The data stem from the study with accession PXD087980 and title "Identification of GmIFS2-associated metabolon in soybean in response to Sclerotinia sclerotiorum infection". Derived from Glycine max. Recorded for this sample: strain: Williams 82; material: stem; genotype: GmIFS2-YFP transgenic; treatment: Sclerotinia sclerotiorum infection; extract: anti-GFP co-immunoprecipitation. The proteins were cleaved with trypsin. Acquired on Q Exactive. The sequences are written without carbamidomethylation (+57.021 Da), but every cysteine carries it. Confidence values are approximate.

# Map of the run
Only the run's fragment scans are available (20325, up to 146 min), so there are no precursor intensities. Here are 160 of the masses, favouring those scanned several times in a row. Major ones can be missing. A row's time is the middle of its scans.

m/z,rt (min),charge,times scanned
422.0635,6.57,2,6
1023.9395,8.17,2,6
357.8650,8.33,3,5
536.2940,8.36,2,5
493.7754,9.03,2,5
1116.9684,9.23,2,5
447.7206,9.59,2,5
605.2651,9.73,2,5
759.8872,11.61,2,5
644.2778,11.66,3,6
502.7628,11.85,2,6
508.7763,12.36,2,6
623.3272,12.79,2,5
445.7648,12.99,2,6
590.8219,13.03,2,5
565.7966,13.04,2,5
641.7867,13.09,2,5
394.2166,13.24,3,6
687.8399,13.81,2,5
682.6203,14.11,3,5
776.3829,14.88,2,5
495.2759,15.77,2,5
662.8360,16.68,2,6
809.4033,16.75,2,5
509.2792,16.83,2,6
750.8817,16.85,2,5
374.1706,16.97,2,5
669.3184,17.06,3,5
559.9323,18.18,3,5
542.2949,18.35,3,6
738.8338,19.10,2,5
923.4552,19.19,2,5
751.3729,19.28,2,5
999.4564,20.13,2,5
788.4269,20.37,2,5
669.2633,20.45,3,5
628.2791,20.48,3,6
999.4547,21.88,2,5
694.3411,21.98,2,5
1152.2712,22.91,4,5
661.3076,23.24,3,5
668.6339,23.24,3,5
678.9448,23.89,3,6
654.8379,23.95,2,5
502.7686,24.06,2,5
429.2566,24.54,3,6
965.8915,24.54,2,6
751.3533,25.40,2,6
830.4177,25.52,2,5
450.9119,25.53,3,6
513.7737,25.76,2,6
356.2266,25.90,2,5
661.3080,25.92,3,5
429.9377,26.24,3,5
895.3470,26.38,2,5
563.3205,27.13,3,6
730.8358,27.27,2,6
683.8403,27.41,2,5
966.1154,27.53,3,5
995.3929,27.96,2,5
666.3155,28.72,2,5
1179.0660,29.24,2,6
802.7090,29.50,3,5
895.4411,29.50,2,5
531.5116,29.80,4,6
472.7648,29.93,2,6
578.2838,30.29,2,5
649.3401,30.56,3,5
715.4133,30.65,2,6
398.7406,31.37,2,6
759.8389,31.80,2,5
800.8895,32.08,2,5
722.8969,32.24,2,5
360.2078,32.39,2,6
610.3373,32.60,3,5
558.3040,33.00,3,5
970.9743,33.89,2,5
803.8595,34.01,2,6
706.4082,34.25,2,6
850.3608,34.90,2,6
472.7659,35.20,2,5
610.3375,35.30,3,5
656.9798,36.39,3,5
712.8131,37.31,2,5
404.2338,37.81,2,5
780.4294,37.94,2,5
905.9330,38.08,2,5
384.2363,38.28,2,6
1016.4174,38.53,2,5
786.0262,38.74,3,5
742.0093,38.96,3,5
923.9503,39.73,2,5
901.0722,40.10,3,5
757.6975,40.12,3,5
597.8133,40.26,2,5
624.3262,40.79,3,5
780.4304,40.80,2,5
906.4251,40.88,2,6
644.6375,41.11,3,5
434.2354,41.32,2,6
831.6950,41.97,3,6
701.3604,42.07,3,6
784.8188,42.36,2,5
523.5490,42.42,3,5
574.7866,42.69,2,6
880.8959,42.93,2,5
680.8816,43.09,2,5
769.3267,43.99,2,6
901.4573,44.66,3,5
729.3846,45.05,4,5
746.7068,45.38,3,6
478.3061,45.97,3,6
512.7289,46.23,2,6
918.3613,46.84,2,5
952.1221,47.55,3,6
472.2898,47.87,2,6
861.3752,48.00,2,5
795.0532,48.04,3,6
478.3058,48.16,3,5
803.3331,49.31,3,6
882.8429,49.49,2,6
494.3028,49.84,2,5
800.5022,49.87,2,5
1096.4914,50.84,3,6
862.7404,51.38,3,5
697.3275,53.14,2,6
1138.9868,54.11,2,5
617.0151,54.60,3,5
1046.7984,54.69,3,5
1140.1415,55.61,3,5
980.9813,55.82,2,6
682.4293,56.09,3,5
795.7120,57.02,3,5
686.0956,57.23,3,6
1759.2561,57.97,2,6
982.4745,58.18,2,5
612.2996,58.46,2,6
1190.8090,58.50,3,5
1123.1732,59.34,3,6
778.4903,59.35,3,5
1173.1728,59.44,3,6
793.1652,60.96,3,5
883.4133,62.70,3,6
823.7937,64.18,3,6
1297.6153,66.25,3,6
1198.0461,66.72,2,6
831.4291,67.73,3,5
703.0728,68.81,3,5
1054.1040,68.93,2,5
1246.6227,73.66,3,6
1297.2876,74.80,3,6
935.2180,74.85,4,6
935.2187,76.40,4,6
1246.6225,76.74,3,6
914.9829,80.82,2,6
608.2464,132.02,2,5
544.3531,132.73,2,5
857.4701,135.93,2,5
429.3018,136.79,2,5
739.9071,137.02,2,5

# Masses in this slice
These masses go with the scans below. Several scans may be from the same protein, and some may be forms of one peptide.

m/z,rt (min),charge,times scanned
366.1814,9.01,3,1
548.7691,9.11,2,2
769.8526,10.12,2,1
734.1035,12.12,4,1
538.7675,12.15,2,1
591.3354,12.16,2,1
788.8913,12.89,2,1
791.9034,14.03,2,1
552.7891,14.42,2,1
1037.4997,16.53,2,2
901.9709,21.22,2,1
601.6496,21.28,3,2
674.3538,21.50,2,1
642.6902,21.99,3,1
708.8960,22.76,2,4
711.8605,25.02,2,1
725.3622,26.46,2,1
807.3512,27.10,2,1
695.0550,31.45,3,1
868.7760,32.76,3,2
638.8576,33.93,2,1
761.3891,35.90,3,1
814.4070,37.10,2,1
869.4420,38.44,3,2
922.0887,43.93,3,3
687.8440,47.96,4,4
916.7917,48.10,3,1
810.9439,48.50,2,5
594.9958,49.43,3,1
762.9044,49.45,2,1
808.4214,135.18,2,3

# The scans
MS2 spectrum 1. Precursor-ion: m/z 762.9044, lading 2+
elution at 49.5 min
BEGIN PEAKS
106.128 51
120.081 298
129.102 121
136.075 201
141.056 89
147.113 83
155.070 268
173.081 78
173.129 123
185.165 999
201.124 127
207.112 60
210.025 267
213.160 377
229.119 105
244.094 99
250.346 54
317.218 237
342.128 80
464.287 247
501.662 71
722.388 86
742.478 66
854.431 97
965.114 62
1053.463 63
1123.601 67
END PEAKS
Interpreted peaks: {"120.08": "immonium F", "129.10": "y1-H2O", "147.11": "y1", "173.13": "int(TV-CO)", "185.17": "a2", "201.12": "int(TV)", "213.16": "b2", "229.12": "int(VE)", "244.09": "int(DQ)", "317.22": "y3", "464.29": "y4", "722.39": "y6-NH3", "854.43": "y7"}
Possible peptides:
#1 IVEETVDQFFGLK, 90%
From: MHD1 domain-containing protein (LOC100780877, I1MIM3)

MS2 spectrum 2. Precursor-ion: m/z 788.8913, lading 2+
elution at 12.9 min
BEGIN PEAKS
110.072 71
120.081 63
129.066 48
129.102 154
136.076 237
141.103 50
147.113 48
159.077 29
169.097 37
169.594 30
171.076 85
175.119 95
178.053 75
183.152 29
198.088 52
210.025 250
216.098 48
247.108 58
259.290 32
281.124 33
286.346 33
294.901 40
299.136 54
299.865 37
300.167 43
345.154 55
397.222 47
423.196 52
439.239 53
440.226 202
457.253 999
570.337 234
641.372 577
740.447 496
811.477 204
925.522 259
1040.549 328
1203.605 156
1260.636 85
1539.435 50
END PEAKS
Interpreted peaks: {"129.07": "b2", "136.08": "immonium Y", "141.10": "int(PA-CO)", "159.08": "int(AS)", "169.10": "int(PA)", "175.12": "y1", "198.09": "b3-H2O", "216.10": "b3", "299.14": "b4-H2O", "440.23": "y5-NH3", "457.25": "y5", "570.34": "y6", "641.37": "y7", "740.45": "y8", "811.48": "y9", "925.52": "y10", "1040.55": "y11", "1203.61": "y12", "1260.64": "y13"}
Possible peptides:
#1 GASTGYDNAVALPAGGR, 99%
From: 33 kDa subunit of oxygen evolving system of photosystem II (LOC100792252, I1MNK0)

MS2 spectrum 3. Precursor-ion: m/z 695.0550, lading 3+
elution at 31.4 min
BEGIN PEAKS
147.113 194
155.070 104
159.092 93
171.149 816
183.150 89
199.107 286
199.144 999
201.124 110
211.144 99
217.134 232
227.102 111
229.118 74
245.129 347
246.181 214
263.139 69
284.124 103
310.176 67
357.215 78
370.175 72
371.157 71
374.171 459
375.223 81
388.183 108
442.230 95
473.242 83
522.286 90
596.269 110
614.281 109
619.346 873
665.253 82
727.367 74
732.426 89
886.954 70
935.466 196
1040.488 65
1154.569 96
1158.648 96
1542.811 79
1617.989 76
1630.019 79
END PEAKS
Interpreted peaks: {"147.11": "y1", "171.15": "a2", "183.15": "int(LP-CO)", "199.11": "int(PT)", "199.14": "b2", "201.12": "int(TV)", "211.14": "int(LP)", "217.13": "int(PF-CO)", "227.10": "int(PE)", "229.12": "int(VE)", "245.13": "int(PF)", "246.18": "y2", "284.12": "int(PEG)", "310.18": "y5++", "357.22": "y3-H2O", "371.16": "int(PEGS)", "374.17": "int(PFE)", "375.22": "y3", "388.18": "int(GSKD)", "442.23": "int(KDPT)", "473.24": "int(PFEV)", "614.28": "int(PEGSKD)", "619.35": "y5", "732.43": "y6", "1158.65": "y10"}
Possible peptides:
#1 VVLPEGSKDPTVEIPFEVK, 90%
From: Dolichyl-diphosphooligosaccharide--protein glycosyltransferase subunit 1 (LOC100814638, I1LD03)

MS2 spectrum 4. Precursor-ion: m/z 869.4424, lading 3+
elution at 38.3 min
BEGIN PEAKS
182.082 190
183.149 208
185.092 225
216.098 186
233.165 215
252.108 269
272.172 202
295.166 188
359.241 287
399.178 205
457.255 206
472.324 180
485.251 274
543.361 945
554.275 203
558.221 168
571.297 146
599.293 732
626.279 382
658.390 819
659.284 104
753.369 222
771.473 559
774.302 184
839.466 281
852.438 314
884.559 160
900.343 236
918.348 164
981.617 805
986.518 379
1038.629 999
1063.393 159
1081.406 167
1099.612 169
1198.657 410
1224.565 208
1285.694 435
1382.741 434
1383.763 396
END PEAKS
Interpreted peaks: {"185.09": "int(PS)", "252.11": "int(HN)", "359.24": "y3", "399.18": "int(FHN)", "457.26": "a4", "472.32": "y4", "485.25": "b4", "543.36": "y5", "571.30": "a5", "599.29": "b5", "626.28": "int(PGVQED)", "658.39": "y6", "753.37": "b7", "771.47": "y7", "852.44": "b8", "884.56": "y8", "981.62": "y9", "1038.63": "y10", "1198.66": "y11", "1224.57": "b11", "1285.69": "y12", "1382.74": "y13"}
Possible peptides:
#1 VTFHNPGVQEDPSCGPLLDAIAIR, 99%
From: DUF642 domain-containing protein (LOC100796094, C6T8R3)

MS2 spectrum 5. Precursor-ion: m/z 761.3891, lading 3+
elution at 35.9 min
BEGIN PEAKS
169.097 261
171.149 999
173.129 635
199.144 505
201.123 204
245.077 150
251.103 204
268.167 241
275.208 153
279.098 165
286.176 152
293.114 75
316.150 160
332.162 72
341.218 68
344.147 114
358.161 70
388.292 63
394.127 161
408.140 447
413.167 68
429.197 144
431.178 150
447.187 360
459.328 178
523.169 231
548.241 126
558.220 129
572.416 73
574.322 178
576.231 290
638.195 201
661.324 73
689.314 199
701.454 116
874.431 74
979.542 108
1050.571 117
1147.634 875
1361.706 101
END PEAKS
Interpreted peaks: {"169.10": "int(PA)", "171.15": "a2", "173.13": "int(SI-CO)", "199.14": "b2", "201.12": "int(SI)", "245.08": "int(ED)", "251.10": "int(DY-CO)", "268.17": "b3-H2O", "275.21": "y2", "279.10": "int(DY)", "286.18": "b3", "293.11": "int(YE)", "316.15": "int(SID)", "332.16": "int(PAY)", "344.15": "int(IDD)", "358.16": "int(DEL)", "388.29": "y3", "394.13": "int(DDY)", "408.14": "int(DYE)", "429.20": "int(DELA)", "431.18": "int(SIDD)", "447.19": "int(PAYD)", "459.33": "y4", "523.17": "int(DDYE)", "572.42": "y5", "574.32": "y10++", "576.23": "int(PAYDE)", "689.31": "int(PAYDEL)", "701.45": "y6", "979.54": "y8", "1050.57": "y9", "1147.63": "y10"}
Possible peptides:
#1 VVSIDDYEDVPAYDELALKK, 99%
From: Cysteine proteinase (LOC100805702, I1MXL3)

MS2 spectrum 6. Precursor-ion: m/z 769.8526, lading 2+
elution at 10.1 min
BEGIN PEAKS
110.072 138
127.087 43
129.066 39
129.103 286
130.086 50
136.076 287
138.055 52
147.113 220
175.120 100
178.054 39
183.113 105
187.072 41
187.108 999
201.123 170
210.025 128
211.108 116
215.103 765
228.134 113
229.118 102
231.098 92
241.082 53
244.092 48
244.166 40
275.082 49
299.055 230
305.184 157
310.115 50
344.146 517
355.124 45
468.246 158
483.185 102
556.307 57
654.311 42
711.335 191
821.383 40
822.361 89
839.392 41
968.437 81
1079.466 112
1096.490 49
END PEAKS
Interpreted peaks: {"129.10": "y1-H2O", "130.09": "y1-NH3", "136.08": "immonium Y", "147.11": "y1", "187.07": "int(GE)", "187.11": "a2", "201.12": "y2-NH3", "211.11": "int(VE-H2O)", "215.10": "b2", "228.13": "int(VQ)", "229.12": "int(VE)", "244.09": "int(GGE)", "305.18": "y3", "344.15": "b3", "468.25": "y4", "654.31": "y6", "711.34": "y7", "821.38": "y8-H2O", "822.36": "y8-NH3", "839.39": "y8", "968.44": "y9", "1079.47": "y10-NH3", "1096.49": "y10"}
Possible peptides:
#1 DVEVQEQGGEYSAK, 99%
From: a variant or close relative of Aquaporin PIP2-5 (PIP2-5, A0A0R0H6W8)

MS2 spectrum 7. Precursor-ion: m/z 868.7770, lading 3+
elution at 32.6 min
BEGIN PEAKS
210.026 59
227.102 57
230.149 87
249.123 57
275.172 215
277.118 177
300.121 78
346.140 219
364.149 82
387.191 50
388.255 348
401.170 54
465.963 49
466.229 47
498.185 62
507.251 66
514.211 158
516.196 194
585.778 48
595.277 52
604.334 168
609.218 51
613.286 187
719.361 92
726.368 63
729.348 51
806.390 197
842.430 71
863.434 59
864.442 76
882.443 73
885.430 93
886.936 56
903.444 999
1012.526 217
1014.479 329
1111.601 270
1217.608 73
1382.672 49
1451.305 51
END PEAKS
Interpreted peaks: {"227.10": "int(PE)", "230.15": "b2", "249.12": "int(FE-CO)", "275.17": "y3", "277.12": "int(FE)", "300.12": "int(PSD)", "346.14": "int(FES-H2O)", "364.15": "int(FES)", "387.19": "int(TGEV)", "388.26": "y4", "401.17": "int(PSDT)", "507.25": "y10-H2O++", "516.20": "int(PSDTD)", "604.33": "y6", "613.29": "int(PETGEV)", "719.36": "y7", "729.35": "b14-NH3++", "806.39": "y8", "842.43": "b8", "885.43": "y9-H2O", "903.44": "y9", "1012.53": "b10", "1014.48": "y10-NH3", "1111.60": "b11", "1217.61": "y12"}
Possible peptides:
#1 TKPETGEVIGVFESVQPSDTDLGAK, 90%
From: 33 kDa subunit of oxygen evolving system of photosystem II (LOC100792252, I1MNK0)

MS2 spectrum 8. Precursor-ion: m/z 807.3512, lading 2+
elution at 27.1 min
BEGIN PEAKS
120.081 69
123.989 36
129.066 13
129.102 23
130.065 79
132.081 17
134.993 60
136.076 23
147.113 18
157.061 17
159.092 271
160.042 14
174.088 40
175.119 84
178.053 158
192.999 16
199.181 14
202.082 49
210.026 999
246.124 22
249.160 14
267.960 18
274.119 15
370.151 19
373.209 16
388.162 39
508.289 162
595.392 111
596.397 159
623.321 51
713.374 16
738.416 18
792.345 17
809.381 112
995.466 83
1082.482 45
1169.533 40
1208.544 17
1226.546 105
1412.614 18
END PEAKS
Interpreted peaks: {"136.08": "immonium Y", "159.09": "immonium W", "174.09": "a2", "175.12": "y1", "202.08": "b2", "370.15": "b3-H2O", "388.16": "b3", "508.29": "y4", "623.32": "y5", "792.35": "y7-NH3", "809.38": "y7", "995.47": "y8", "1082.48": "y9", "1169.53": "y10", "1208.54": "y11-H2O", "1226.55": "y11", "1412.61": "y12"}
Possible peptides:
#1 NSWGSSWGEDGYIR, 99%
From: Cysteine proteinase (LOC100805702, I1MXL3)

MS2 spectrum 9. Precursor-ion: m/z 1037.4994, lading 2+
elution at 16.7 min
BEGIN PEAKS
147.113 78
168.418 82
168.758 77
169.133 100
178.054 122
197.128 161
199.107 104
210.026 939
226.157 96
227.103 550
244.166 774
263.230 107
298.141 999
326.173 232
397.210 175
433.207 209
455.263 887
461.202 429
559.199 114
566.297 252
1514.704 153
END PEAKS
Interpreted peaks: {"147.11": "y1", "169.13": "a2", "197.13": "b2", "199.11": "int(PE-CO)", "226.16": "y2-H2O", "227.10": "int(PE)", "244.17": "y2", "298.14": "int(PEA)", "326.17": "b3", "397.21": "b4", "455.26": "y4", "461.20": "int(PEAY)", "566.30": "y5-NH3"}
Possible peptides:
#1 VPEAYLQNGNFEEQPNPK, 90%
From: DUF642 domain-containing protein (LOC100796094, C6T8R3)

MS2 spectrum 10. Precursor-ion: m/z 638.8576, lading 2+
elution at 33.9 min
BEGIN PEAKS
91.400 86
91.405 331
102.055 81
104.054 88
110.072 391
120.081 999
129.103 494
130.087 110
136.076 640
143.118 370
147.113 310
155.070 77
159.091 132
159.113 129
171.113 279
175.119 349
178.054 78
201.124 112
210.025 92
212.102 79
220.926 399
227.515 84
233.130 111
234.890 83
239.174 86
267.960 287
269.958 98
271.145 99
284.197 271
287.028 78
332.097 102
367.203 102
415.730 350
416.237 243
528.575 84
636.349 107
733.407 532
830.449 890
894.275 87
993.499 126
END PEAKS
Interpreted peaks: {"120.08": "immonium F", "136.08": "immonium Y", "143.12": "a2", "171.11": "b2", "175.12": "y1", "284.20": "b3", "367.20": "y6++", "415.73": "y7++", "636.35": "y5", "733.41": "y6", "830.45": "y7"}
Possible peptides:
#1 GLIYPPFSNIR, 99%
From: Malic enzyme (LOC100782096, I1K5Y5)

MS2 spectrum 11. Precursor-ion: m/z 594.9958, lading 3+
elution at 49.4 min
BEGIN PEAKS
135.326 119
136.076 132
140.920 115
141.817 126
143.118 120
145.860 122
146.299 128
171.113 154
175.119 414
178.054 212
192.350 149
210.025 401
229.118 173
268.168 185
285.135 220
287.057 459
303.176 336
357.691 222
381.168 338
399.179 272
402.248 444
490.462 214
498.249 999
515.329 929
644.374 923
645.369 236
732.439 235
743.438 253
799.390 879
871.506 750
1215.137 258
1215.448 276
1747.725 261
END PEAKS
Interpreted peaks: {"143.12": "int(GL-CO)", "171.11": "int(GL)", "175.12": "y1", "229.12": "int(VE)", "285.14": "b2", "303.18": "y3", "381.17": "b3-H2O", "399.18": "b3", "402.25": "y4", "498.25": "b4", "515.33": "y5", "644.37": "y6", "743.44": "y7", "799.39": "b7", "871.51": "y9"}
Possible peptides:
#1 HFNVPFGLGAVELVAGR, 99%
From: DUF642 domain-containing protein (LOC100796094, C6T8R3)

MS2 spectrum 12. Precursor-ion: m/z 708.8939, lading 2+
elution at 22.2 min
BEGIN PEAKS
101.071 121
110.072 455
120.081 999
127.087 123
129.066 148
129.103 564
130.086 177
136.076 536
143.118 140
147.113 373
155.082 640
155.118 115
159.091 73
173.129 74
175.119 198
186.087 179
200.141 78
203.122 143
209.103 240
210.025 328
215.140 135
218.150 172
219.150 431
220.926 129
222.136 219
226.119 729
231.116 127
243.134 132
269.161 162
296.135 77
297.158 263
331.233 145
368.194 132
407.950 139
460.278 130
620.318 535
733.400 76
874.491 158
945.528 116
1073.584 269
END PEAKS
Interpreted peaks: {"120.08": "immonium F", "129.10": "y1-H2O", "130.09": "y1-NH3", "147.11": "y1", "200.14": "y2-H2O", "218.15": "y2", "219.15": "a2", "226.12": "int(PGA)", "297.16": "int(PGAA)", "331.23": "y3", "368.19": "int(PGAAA)", "460.28": "y4", "874.49": "y8", "945.53": "y9", "1073.58": "y11"}
Possible peptides:
#1 FVPGAAATEIELAK, 99%
From: CCT-theta (LOC100793494, I1JD52)

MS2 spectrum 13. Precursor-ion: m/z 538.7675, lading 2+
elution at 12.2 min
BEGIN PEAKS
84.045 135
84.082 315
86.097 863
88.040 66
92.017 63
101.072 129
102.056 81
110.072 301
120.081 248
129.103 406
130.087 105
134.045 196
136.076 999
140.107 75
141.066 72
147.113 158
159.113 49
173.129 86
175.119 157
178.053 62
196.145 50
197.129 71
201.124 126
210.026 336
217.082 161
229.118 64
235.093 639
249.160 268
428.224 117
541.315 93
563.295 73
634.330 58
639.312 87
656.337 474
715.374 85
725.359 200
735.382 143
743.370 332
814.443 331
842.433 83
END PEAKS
Interpreted peaks: {"86.10": "immonium L/I", "88.04": "immonium D", "134.05": "y1", "217.08": "y2-H2O", "235.09": "y2", "428.22": "b4", "541.32": "b5", "639.31": "b6-NH3", "656.34": "b6", "715.37": "a7", "725.36": "b7-H2O", "743.37": "b7", "814.44": "a8", "842.43": "b8"}
Possible peptides:
#1 RDGVLDSVTD, 99%

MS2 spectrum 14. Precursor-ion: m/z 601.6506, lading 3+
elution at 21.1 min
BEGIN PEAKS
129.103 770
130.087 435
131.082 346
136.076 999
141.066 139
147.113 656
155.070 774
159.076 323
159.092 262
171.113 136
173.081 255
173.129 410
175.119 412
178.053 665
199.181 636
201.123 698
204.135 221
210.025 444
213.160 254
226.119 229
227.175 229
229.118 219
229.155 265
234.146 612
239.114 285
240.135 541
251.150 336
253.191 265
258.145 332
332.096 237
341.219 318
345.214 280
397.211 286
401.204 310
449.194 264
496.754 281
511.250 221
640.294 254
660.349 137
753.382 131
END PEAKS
Interpreted peaks: {"129.10": "y1-H2O", "130.09": "y1-NH3", "131.08": "a2", "136.08": "immonium Y", "141.07": "b2-H2O", "147.11": "y1", "159.08": "b2", "234.15": "y2", "240.14": "b3-H2O", "258.15": "b3", "397.21": "y3", "511.25": "y4", "640.29": "y5", "753.38": "y6"}
Possible peptides:
#1 GTVLIHTAEQLENYSK, 99%
From: CCT-theta (LOC100793494, I1JD52)

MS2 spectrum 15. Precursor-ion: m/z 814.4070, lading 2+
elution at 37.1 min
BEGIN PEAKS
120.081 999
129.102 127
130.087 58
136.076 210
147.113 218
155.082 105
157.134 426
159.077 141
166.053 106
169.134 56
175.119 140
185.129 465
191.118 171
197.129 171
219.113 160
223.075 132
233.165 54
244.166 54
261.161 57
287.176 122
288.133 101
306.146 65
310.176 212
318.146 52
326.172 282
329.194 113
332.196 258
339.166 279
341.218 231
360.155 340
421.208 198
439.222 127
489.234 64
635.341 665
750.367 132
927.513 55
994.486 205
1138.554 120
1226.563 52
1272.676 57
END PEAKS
Interpreted peaks: {"120.08": "immonium F", "129.10": "y1-H2O", "130.09": "y1-NH3", "136.08": "immonium Y", "147.11": "y1", "157.13": "a2", "159.08": "int(AS)", "169.13": "int(PV-CO)", "185.13": "b2", "191.12": "int(FA-CO)", "197.13": "int(PV)", "219.11": "int(FA)", "233.17": "int(IF-CO)", "261.16": "int(IF)", "288.13": "int(FAS-H2O)", "306.15": "int(FAS)", "310.18": "y2", "326.17": "int(PVE)", "332.20": "b3", "360.16": "int(PFD)", "421.21": "y3-H2O", "439.22": "y3", "489.23": "y8-NH3++", "635.34": "y5", "750.37": "y6", "994.49": "y8", "1138.55": "y10"}
Possible peptides:
#1 AIFASGSPFDPVEYK, 99%
From: Malic enzyme (LOC100782096, I1K5Y5)

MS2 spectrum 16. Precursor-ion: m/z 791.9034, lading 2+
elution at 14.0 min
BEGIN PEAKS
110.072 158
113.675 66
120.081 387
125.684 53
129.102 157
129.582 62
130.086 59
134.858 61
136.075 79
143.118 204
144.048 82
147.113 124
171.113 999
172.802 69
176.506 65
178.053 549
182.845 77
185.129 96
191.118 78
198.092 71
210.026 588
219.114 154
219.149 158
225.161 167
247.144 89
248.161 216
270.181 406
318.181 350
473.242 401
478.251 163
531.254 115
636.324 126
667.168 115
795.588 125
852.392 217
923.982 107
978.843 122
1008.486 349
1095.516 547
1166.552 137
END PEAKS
Interpreted peaks: {"120.08": "immonium F", "129.10": "y1-H2O", "130.09": "y1-NH3", "143.12": "a2", "147.11": "y1", "171.11": "b2", "191.12": "int(FA-CO)", "219.11": "int(FA)", "219.15": "int(VF-CO)", "247.14": "int(VF)", "248.16": "y2", "270.18": "b3", "318.18": "int(AVF)", "478.25": "y4", "636.32": "y6", "852.39": "y8", "1008.49": "y10", "1095.52": "y11", "1166.55": "y12"}
Possible peptides:
#1 VAVFASGVDTSATETK, 99%
From: CCT-theta (LOC100793494, I1JD52)

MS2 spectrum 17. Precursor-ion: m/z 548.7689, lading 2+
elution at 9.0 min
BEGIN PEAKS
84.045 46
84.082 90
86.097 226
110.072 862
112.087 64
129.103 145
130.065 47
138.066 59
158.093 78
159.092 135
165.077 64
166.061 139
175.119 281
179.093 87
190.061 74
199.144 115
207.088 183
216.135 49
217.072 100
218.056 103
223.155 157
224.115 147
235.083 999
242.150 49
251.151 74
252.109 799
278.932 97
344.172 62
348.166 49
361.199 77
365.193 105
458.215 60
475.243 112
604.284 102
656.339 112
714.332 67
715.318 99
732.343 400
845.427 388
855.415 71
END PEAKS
Interpreted peaks: {"84.05": "immonium E-H2O", "86.10": "immonium L/I", "110.07": "immonium H", "112.09": "immonium R-NH3", "158.09": "y1-NH3", "159.09": "immonium W", "175.12": "y1", "223.16": "int(HI-CO)", "224.12": "a2", "235.08": "b2-NH3", "242.15": "int(IQ)", "251.15": "int(HI)", "252.11": "b2", "344.17": "y2-NH3", "348.17": "b3-NH3", "361.20": "y2", "365.19": "b3", "458.22": "y3-NH3", "475.24": "y3", "604.28": "y4", "714.33": "y5-H2O", "715.32": "y5-NH3", "732.34": "y5", "845.43": "y6"}
Possible peptides:
#1 NHIQENWR, 99%
From: Catalase-4 (CAT4, O48561)

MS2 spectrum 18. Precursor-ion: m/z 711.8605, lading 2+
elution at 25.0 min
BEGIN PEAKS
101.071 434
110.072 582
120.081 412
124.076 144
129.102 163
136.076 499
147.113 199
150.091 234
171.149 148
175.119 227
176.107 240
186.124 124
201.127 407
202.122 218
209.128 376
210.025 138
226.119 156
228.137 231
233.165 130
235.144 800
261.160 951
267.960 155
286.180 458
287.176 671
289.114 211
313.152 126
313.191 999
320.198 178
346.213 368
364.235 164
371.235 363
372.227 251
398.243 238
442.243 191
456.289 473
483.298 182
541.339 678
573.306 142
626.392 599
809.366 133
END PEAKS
Interpreted peaks: {"120.08": "immonium F", "129.10": "y1-H2O", "147.11": "y1", "201.13": "y2-NH3", "289.11": "b3", "809.37": "y7"}
Possible peptides:
#1 SSNVLIFDDDVAK, 90%
From: non-specific serine/threonine protein kinase (LOC100499642, C6ZRR6)

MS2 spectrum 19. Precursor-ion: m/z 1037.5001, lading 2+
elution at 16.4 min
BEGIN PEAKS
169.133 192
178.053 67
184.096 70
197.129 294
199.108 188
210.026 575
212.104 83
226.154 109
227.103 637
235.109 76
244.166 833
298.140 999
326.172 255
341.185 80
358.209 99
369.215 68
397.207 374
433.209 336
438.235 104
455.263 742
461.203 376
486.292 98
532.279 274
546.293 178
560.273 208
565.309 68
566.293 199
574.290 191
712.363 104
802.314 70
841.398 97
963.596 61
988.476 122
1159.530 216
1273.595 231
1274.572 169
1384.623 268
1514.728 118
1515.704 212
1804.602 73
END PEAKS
The same precursor as scan 9 and at about the same time. Shared peaks include that scan's b2, b3, b4, y2 and y4.
Interpreted peaks: {"169.13": "a2", "197.13": "b2", "199.11": "int(PE-CO)", "212.10": "int(PN)", "226.15": "y2-H2O", "227.10": "int(PE)", "235.11": "int(AY)", "244.17": "y2", "298.14": "int(PEA)", "326.17": "b3", "341.19": "y3-NH3", "358.21": "y3", "369.22": "a4", "397.21": "b4", "438.24": "y4-NH3", "455.26": "y4", "461.20": "int(PEAY)", "532.28": "a5", "560.27": "b5", "566.29": "y5-NH3", "574.29": "int(PEAYL)", "712.36": "y6", "988.48": "y8", "1159.53": "y10", "1384.62": "y12-NH3", "1514.73": "y13"}
Possible peptides:
#1 VPEAYLQNGNFEEQPNPK, 99%
From: DUF642 domain-containing protein (LOC100796094, C6T8R3)

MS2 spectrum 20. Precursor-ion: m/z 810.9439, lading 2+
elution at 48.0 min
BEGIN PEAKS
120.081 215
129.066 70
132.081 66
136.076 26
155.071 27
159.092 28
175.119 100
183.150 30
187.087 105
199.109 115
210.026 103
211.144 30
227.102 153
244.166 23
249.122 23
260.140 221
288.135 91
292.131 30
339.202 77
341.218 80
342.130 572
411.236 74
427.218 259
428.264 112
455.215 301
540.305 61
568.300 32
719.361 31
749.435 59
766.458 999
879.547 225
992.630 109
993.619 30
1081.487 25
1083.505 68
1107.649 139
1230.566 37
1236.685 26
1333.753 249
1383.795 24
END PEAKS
Interpreted peaks: {"159.09": "immonium W", "175.12": "y1", "183.15": "int(IP-CO)", "199.11": "int(PE-CO)", "211.14": "int(IP)", "227.10": "int(PE)", "260.14": "a2", "288.14": "b2", "339.20": "int(PLQ)", "342.13": "int(PED)", "411.24": "y4-NH3", "428.26": "y4", "455.22": "int(PEDI)", "568.30": "int(PEDII)", "749.44": "y7-NH3", "766.46": "y7", "879.55": "y8", "992.63": "y9", "1107.65": "y10", "1236.69": "y11", "1333.75": "y12"}
Possible peptides:
#1 TWPEDIIPLQPVGR, 99%
From: Catalase-4 (CAT4, O48561)

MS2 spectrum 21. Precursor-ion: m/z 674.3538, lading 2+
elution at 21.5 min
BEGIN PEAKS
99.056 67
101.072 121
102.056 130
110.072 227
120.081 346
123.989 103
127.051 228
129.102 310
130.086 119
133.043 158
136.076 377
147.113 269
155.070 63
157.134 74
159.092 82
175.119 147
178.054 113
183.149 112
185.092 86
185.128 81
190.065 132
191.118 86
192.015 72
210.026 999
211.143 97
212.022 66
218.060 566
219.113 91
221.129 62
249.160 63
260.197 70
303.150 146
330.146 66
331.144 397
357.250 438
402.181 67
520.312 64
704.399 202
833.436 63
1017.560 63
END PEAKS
Interpreted peaks: {"102.06": "immonium E", "129.10": "y1-H2O", "130.09": "y1-NH3", "133.04": "a1", "136.08": "immonium Y", "147.11": "y1", "157.13": "int(IA-CO)", "183.15": "int(PL-CO)", "185.09": "int(PS)", "185.13": "int(IA)", "190.07": "a2", "211.14": "int(PL)", "218.06": "b2", "260.20": "y2", "303.15": "a3", "331.14": "b3", "357.25": "y3", "402.18": "b4", "520.31": "y4", "704.40": "y6", "833.44": "y7", "1017.56": "y9"}
Possible peptides:
#1 CGIAIEPSYPLK, 99%
From: Cysteine proteinase (LOC100805702, I1MXL3)

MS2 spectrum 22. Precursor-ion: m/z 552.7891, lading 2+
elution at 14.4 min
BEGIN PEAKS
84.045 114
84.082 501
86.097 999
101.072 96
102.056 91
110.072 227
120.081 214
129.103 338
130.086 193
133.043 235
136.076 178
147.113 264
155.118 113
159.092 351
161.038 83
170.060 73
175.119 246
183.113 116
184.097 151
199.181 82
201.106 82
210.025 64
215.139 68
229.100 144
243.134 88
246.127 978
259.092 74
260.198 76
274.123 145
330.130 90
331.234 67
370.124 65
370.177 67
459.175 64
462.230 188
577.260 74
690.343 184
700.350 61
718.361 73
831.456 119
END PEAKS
Interpreted peaks: {"84.05": "immonium E-H2O", "84.08": "immonium K-NH3", "86.10": "immonium L/I", "102.06": "immonium E", "129.10": "y1-H2O", "130.09": "y1-NH3", "133.04": "a1", "147.11": "y1", "215.14": "int(LE-CO)", "243.13": "int(LE)", "246.13": "a2", "259.09": "int(EE)", "260.20": "y2", "274.12": "b2", "330.13": "int(EEA)", "331.23": "y3", "459.18": "int(EEEA)", "700.35": "y6-H2O", "718.36": "y6", "831.46": "y7"}
Possible peptides:
#1 CLLEEEAIK, 90%
From: Catalase-4 (CAT4, O48561)

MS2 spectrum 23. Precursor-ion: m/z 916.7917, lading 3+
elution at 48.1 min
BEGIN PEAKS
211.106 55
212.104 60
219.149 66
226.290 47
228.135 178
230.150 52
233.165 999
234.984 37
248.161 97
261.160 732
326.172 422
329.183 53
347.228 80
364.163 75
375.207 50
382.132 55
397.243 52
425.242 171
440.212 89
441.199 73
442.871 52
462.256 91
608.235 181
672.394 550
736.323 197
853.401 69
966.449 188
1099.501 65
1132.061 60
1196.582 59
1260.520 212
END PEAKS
Interpreted peaks: {"228.14": "int(VQ)", "230.15": "y2-H2O", "233.17": "a2", "248.16": "y2", "261.16": "b2", "326.17": "int(IDP)", "329.18": "int(VQT)", "347.23": "y3", "364.16": "int(PEH)", "382.13": "int(HED)", "425.24": "int(PLDV)", "441.20": "int(DPLD)", "462.26": "y4", "608.24": "int(PEHED)", "672.39": "y6", "736.32": "int(PEHEDK)", "853.40": "y14++", "966.45": "y16++", "1196.58": "y10"}
Possible peptides:
#1 LFVQTIDPEHEDKFDFDPLDVTK, 90%
From: Catalase-4 (CAT4, O48561)

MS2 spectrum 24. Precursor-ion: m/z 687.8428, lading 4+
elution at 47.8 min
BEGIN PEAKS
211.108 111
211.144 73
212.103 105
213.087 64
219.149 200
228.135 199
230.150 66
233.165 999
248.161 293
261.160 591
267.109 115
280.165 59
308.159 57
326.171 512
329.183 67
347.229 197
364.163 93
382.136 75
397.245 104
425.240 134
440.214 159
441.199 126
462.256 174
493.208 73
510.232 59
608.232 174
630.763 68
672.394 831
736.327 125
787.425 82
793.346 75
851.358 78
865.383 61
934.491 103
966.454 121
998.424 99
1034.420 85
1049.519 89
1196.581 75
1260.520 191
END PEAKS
The same neutral mass as scan 23, in a different charge state and at about the same time. Shared peaks include scan 23's b2, y2, y3, y4, y6, y10 and y16++.
Interpreted peaks: {"211.14": "int(PL)", "213.09": "int(DP)", "228.14": "int(VQ)", "230.15": "y2-H2O", "233.17": "a2", "248.16": "y2", "261.16": "b2", "267.11": "int(EH)", "326.17": "int(IDP)", "329.18": "int(VQT)", "347.23": "y3", "364.16": "int(PEH)", "382.14": "int(HED)", "425.24": "int(PLDV)", "441.20": "int(DPLD)", "462.26": "y4", "493.21": "int(PEHE)", "510.23": "int(HEDK)", "608.23": "int(PEHED)", "672.39": "y6", "736.33": "int(PEHEDK)", "787.43": "y7", "934.49": "y8", "966.45": "y16++", "1049.52": "y9", "1196.58": "y10"}
Possible peptides:
#1 LFVQTIDPEHEDKFDFDPLDVTK, 90%
From: Catalase-4 (CAT4, O48561)

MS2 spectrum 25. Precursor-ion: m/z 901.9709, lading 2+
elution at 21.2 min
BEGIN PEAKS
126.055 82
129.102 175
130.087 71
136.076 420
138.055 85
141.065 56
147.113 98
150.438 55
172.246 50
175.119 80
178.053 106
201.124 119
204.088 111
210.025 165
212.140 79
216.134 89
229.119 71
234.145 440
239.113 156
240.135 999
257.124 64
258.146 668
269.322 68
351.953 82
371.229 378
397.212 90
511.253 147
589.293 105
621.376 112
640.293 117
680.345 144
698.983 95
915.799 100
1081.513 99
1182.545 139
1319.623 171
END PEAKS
The same neutral mass as scan 14, in a different charge state and at about the same time. The peaks in common include that scan's b3, y1, y2, y3, y4 and y5.
Interpreted peaks: {"129.10": "y1-H2O", "130.09": "y1-NH3", "136.08": "immonium Y", "141.07": "b2-H2O", "147.11": "y1", "201.12": "int(TV)", "216.13": "y2-H2O", "234.15": "y2", "239.11": "int(HT)", "240.14": "b3-H2O", "258.15": "b3", "371.23": "b4", "397.21": "y3", "511.25": "y4", "621.38": "b6", "640.29": "y5", "1081.51": "y9", "1319.62": "y11"}
Possible peptides:
#1 GTVLIHTAEQLENYSK, 99%
From: CCT-theta (LOC100793494, I1JD52)

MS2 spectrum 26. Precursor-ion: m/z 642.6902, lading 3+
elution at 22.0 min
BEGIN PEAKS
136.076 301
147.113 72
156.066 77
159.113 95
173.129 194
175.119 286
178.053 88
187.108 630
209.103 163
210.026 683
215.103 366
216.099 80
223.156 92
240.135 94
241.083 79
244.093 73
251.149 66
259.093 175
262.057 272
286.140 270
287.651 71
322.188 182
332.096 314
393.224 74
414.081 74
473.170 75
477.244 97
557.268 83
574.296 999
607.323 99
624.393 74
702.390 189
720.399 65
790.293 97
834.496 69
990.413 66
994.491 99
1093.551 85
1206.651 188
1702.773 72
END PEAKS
Interpreted peaks: {"136.08": "immonium Y", "175.12": "y1", "187.11": "a2", "209.10": "int(AH)", "215.10": "b2", "216.10": "int(ASG)", "223.16": "int(HI-CO)", "251.15": "int(HI)", "286.14": "b3", "287.65": "y6++", "322.19": "int(LAH)", "393.22": "int(ALAH)", "477.24": "y5", "557.27": "y6-NH3", "574.30": "y6", "607.32": "b6", "702.39": "y7", "720.40": "b7", "994.49": "y9", "1206.65": "y11"}
Possible peptides:
#1 DVALAHILVYEKPSASGR, 99%
From: cinnamoyl-CoA reductase (CCR, A0A0R0HCJ1)

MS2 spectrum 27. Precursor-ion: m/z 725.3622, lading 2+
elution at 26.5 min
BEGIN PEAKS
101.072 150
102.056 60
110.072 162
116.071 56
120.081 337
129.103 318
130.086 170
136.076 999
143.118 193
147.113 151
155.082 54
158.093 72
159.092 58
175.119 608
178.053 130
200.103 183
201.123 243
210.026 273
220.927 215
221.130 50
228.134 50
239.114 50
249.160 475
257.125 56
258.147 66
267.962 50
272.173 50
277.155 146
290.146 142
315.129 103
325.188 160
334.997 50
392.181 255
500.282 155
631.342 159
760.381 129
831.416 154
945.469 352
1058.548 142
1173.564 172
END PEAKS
Interpreted peaks: {"102.06": "immonium E", "136.08": "immonium Y", "158.09": "y1-NH3", "175.12": "y1", "228.13": "int(IN)", "249.16": "a2", "277.16": "b2", "290.15": "y2", "315.13": "int(NAE)", "392.18": "b3", "631.34": "y5", "760.38": "y6", "831.42": "y7", "945.47": "y8", "1058.55": "y9", "1173.56": "y10"}
Possible peptides:
#1 LYDINAELVEDR, 90%
From: Beta-adaptin-like protein (LOC100784577, I1LPD3)

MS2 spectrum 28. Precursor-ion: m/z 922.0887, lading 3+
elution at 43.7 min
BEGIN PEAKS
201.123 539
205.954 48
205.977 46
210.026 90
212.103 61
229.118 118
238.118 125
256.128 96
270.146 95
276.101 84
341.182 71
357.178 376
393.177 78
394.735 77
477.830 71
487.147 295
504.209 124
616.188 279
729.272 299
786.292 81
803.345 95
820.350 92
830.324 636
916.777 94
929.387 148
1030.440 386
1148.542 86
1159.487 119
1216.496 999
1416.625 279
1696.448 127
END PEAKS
Interpreted peaks: -
Possible peptides: not identified

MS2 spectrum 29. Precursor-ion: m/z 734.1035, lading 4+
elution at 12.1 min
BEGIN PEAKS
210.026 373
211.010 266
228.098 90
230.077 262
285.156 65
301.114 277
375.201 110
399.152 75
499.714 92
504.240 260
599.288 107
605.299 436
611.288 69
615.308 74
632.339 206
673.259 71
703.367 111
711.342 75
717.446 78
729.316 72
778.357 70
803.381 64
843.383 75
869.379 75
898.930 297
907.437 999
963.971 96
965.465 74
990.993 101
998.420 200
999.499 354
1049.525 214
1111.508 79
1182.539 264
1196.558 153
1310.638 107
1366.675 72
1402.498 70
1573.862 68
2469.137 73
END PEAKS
Interpreted peaks: {"230.08": "int(DN)", "285.16": "int(NAV)", "301.11": "int(DNA)", "375.20": "y3", "504.24": "y4", "605.30": "y17+++", "615.31": "y5-NH3", "632.34": "y5", "703.37": "y6", "898.93": "y17-NH3++", "907.44": "y17++", "963.97": "y18++", "990.99": "y19-NH3++", "999.50": "y19++"}
Possible peptides:
#1 GASTGYDNAVALPAGGRGDEEELAKENNK, 90%
From: 33 kDa subunit of oxygen evolving system of photosystem II (LOC100792252, I1MNK0)

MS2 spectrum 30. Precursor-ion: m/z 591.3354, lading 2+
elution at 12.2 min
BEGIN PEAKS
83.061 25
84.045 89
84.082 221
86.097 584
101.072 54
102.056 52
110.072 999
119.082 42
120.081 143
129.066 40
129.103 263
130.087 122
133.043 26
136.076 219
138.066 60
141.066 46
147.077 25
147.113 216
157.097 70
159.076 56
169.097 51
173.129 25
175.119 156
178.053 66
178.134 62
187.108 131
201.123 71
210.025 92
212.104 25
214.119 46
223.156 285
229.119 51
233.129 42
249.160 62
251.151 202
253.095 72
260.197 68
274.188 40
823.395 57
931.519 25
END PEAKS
Interpreted peaks: {"84.05": "immonium E-H2O", "84.08": "immonium K-NH3", "86.10": "immonium L/I", "102.06": "immonium E", "110.07": "immonium H", "129.10": "y1-H2O", "130.09": "y1-NH3", "147.11": "y1", "173.13": "int(LS-CO)", "201.12": "int(LS)", "223.16": "a2", "229.12": "int(LD)", "251.15": "b2", "260.20": "y2", "823.40": "b8"}
Possible peptides:
#1 HLSGLDEAVLK, 90%
From: CCT-theta (LOC100793494, I1JD52)

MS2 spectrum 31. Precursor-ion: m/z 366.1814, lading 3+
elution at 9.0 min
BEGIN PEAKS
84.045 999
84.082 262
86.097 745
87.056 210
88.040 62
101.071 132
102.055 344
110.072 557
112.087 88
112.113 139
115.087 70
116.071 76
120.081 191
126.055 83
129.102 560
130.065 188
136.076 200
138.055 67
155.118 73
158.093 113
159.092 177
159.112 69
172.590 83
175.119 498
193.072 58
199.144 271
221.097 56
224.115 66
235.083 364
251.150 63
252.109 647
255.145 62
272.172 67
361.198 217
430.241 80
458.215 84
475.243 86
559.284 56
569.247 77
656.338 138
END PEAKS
Same neutral mass as scan 17, at another charge and at about the same time. Shared peaks include that scan's b2, y1, y2 and y3.
Interpreted peaks: {"84.05": "immonium E-H2O", "86.10": "immonium L/I", "87.06": "a1", "101.07": "immonium Q", "102.06": "immonium E", "110.07": "immonium H", "112.09": "immonium R-NH3", "158.09": "y1-NH3", "159.09": "immonium W", "172.59": "y2-NH3++", "175.12": "y1", "224.12": "a2", "235.08": "b2-NH3", "251.15": "int(HI)", "252.11": "b2", "361.20": "y2", "458.22": "y3-NH3", "475.24": "y3"}
Possible peptides:
#1 NHIQENWR, 95%
From: Catalase-4 (CAT4, O48561)

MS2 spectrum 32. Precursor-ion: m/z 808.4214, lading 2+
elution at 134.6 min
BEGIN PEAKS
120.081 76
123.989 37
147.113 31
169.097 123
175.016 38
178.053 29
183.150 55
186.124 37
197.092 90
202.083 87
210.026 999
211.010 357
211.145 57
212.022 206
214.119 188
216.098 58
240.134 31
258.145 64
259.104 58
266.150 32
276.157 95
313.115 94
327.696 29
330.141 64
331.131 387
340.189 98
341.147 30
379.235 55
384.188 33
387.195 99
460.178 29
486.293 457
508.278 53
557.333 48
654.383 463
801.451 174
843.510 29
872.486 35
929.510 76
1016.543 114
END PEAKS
Interpreted peaks: -
Possible peptides: unknown

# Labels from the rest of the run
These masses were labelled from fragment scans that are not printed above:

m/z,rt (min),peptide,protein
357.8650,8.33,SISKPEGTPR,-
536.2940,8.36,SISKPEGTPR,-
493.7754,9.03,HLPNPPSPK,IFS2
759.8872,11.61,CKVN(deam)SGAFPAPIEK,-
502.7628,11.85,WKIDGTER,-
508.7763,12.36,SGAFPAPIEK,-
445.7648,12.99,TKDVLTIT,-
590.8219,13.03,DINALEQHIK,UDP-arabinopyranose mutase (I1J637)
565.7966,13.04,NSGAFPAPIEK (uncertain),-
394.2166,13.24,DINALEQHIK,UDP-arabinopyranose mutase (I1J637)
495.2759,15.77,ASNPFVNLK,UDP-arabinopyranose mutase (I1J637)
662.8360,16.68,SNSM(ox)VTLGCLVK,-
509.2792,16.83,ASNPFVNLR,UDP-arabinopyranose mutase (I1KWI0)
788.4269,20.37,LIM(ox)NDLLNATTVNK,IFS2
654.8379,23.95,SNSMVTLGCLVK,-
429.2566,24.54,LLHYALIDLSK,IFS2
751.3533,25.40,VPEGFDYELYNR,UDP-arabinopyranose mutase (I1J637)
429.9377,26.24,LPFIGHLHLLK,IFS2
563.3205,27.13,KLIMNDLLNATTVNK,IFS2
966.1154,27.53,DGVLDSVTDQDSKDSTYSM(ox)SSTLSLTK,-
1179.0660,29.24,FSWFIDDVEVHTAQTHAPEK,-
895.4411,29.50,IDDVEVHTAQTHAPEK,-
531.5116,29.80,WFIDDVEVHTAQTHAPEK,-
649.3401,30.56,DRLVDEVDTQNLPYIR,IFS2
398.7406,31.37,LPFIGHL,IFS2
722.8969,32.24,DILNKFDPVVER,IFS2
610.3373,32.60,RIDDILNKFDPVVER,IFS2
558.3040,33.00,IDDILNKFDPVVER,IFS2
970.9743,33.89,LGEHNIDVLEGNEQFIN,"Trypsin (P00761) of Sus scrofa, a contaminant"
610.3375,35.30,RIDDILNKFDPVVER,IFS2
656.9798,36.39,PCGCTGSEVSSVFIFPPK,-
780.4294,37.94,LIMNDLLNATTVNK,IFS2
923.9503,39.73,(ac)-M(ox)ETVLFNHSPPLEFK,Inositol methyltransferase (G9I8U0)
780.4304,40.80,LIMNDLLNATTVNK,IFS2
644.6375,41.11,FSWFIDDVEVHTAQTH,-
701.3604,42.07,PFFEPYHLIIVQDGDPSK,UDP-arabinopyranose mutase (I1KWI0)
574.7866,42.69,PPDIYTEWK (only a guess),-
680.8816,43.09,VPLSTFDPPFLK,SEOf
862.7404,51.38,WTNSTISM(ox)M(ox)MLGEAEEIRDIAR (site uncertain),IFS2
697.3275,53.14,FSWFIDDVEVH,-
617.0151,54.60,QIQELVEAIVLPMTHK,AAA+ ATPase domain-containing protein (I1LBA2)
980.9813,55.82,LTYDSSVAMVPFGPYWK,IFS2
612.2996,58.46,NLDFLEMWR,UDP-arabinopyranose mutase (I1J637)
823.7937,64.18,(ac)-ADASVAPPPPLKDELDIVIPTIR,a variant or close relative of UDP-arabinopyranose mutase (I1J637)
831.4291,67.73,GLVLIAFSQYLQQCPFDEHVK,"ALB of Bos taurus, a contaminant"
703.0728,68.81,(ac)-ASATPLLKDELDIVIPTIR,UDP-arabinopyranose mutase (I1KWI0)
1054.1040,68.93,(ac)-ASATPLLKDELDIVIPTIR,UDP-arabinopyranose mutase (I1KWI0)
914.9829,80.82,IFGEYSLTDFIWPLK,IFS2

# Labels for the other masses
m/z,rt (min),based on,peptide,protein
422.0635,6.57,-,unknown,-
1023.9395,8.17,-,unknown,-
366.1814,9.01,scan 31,NHIQENWR,CAT4
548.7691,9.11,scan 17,NHIQENWR,CAT4
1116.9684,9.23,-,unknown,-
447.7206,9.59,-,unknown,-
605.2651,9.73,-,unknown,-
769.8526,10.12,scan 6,DVEVQEQGGEYSAK,a variant or close relative of PIP2-5
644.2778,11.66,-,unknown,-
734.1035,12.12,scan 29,GASTGYDNAVALPAGGRGDEEELAKENNK,33 kDa subunit of oxygen evolving system of photosystem II (I1MNK0)
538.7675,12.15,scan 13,RDGVLDSVTD,-
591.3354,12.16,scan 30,HLSGLDEAVLK,CCT-theta (I1JD52)
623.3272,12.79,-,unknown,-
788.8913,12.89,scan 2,GASTGYDNAVALPAGGR,33 kDa subunit of oxygen evolving system of photosystem II (I1MNK0)
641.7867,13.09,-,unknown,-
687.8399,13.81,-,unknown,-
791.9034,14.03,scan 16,VAVFASGVDTSATETK,CCT-theta (I1JD52)
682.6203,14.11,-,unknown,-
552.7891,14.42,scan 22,CLLEEEAIK,CAT4
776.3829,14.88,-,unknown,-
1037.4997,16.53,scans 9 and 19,VPEAYLQNGNFEEQPNPK,DUF642 domain-containing protein (C6T8R3)
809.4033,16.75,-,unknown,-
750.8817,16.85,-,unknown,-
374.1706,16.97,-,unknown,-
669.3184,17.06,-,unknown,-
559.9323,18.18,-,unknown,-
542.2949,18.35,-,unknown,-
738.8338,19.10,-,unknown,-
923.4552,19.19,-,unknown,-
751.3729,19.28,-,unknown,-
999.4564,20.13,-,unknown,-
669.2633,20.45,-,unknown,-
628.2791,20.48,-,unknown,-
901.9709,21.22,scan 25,GTVLIHTAEQLENYSK,CCT-theta (I1JD52)
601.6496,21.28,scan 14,GTVLIHTAEQLENYSK,CCT-theta (I1JD52)
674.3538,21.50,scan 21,CGIAIEPSYPLK,Cysteine proteinase (I1MXL3)
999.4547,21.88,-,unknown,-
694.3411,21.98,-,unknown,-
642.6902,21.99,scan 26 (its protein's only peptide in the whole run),DVALAHILVYEKPSASGR,CCR (rests on one peptide)
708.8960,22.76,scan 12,FVPGAAATEIELAK,CCT-theta (I1JD52)
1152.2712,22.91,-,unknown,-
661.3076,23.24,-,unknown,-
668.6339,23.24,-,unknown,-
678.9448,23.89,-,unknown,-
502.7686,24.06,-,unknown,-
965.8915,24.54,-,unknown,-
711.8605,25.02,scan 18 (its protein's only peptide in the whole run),SSNVLIFDDDVAK,non-specific serine/threonine protein kinase (C6ZRR6) (rests on one peptide)
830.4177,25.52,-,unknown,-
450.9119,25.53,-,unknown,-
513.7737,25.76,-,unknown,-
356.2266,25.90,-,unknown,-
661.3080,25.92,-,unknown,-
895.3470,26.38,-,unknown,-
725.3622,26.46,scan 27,LYDINAELVEDR,Beta-adaptin-like protein (I1LPD3)
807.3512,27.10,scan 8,NSWGSSWGEDGYIR,Cysteine proteinase (I1MXL3)
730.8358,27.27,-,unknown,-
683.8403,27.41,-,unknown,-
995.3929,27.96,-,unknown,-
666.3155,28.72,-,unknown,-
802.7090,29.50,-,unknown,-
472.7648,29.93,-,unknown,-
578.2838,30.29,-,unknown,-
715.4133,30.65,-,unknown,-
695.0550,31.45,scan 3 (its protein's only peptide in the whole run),VVLPEGSKDPTVEIPFEVK,Dolichyl-diphosphooligosaccharide--protein glycosyltransferase subunit 1 (I1LD03) (rests on one peptide)
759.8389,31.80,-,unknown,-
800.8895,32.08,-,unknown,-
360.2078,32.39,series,"likely an ethoxylated polymer, in a series with steps of C2H4O",-
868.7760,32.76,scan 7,TKPETGEVIGVFESVQPSDTDLGAK,33 kDa subunit of oxygen evolving system of photosystem II (I1MNK0)
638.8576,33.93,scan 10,GLIYPPFSNIR,Malic enzyme (I1K5Y5)
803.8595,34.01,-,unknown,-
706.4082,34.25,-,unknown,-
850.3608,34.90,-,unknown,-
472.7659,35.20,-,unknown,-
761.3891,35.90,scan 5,VVSIDDYEDVPAYDELALKK,Cysteine proteinase (I1MXL3)
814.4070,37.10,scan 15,AIFASGSPFDPVEYK,Malic enzyme (I1K5Y5)
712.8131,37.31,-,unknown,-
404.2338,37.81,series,"likely an ethoxylated polymer, in a series with steps of C2H4O",-
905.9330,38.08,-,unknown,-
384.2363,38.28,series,"likely an ethoxylated polymer, in a series with steps of C2H4O",-
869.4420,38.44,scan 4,VTFHNPGVQEDPSCGPLLDAIAIR,DUF642 domain-containing protein (C6T8R3)
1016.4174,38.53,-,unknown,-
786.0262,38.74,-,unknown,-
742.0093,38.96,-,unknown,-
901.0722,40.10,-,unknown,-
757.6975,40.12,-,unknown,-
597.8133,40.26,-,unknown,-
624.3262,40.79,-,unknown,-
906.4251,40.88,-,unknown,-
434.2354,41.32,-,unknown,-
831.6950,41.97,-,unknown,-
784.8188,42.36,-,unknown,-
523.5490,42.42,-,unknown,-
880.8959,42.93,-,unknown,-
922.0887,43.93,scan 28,unknown,-
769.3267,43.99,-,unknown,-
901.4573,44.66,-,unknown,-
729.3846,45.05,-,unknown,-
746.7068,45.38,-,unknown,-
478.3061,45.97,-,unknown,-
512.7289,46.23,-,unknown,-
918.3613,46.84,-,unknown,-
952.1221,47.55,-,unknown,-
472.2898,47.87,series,"likely an ethoxylated polymer, in a series with steps of C2H4O",-
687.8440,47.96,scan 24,LFVQTIDPEHEDKFDFDPLDVTK,CAT4
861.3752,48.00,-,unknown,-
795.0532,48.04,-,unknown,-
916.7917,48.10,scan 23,LFVQTIDPEHEDKFDFDPLDVTK,CAT4
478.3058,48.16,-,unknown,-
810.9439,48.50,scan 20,TWPEDIIPLQPVGR,CAT4
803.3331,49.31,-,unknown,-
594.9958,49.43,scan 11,HFNVPFGLGAVELVAGR,DUF642 domain-containing protein (C6T8R3)
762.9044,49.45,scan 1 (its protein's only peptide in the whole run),IVEETVDQFFGLK,MHD1 domain-containing protein (I1MIM3) (rests on one peptide)
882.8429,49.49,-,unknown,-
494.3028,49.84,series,"likely an ethoxylated polymer, in a series with steps of C2H4O",-
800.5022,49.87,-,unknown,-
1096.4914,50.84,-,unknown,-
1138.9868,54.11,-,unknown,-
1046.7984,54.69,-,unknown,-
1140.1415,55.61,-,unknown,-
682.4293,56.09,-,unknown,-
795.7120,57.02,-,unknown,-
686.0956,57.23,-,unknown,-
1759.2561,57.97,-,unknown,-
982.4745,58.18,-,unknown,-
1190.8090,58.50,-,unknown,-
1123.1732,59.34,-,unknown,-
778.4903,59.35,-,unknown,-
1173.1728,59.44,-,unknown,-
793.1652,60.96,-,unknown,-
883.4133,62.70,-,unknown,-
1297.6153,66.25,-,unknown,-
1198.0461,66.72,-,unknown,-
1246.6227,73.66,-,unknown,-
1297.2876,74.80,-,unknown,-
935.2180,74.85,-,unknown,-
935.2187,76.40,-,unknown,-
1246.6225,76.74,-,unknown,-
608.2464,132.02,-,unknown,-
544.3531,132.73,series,"likely an ethoxylated polymer, in a series with steps of C2H4O",-
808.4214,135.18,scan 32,unknown,-
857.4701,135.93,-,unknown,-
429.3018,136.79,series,"likely an ethoxylated polymer, in a series with steps of C2H4O",-
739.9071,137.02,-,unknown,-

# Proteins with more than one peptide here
- Scans 2, 7 and 29: 3 peptides of 33 kDa subunit of oxygen evolving system of photosystem II (LOC100792252, I1MNK0). These scans cover residues 246-274 and 290-314 of its 331 residues.
- Scans 4, 9, 11 and 19: 3 peptides of DUF642 domain-containing protein (LOC100796094, C6T8R3). These scans cover residues 27-44, 162-185 and 248-264 of its 367 residues.
- Scans 5, 8 and 21: 3 peptides of Cysteine proteinase (LOC100805702, I1MXL3). These scans cover residues 252-271, 327-340 and 353-364 of its 476 residues.
- Scans 10 and 15: 2 peptides of Malic enzyme (LOC100782096, I1K5Y5). These scans cover residues 509-523 and 577-587 of its 633 residues.
- Scans 12, 14, 16, 25 and 30: 4 peptides of CCT-theta (LOC100793494, I1JD52). These scans cover residues 20-30, 241-272 and 410-423 of its 545 residues.
- Scans 17, 20, 22, 23, 24 and 31: 4 peptides of Catalase-4 (CAT4, O48561). These scans cover residues 164-171, 234-242 and 269-305 of its 492 residues.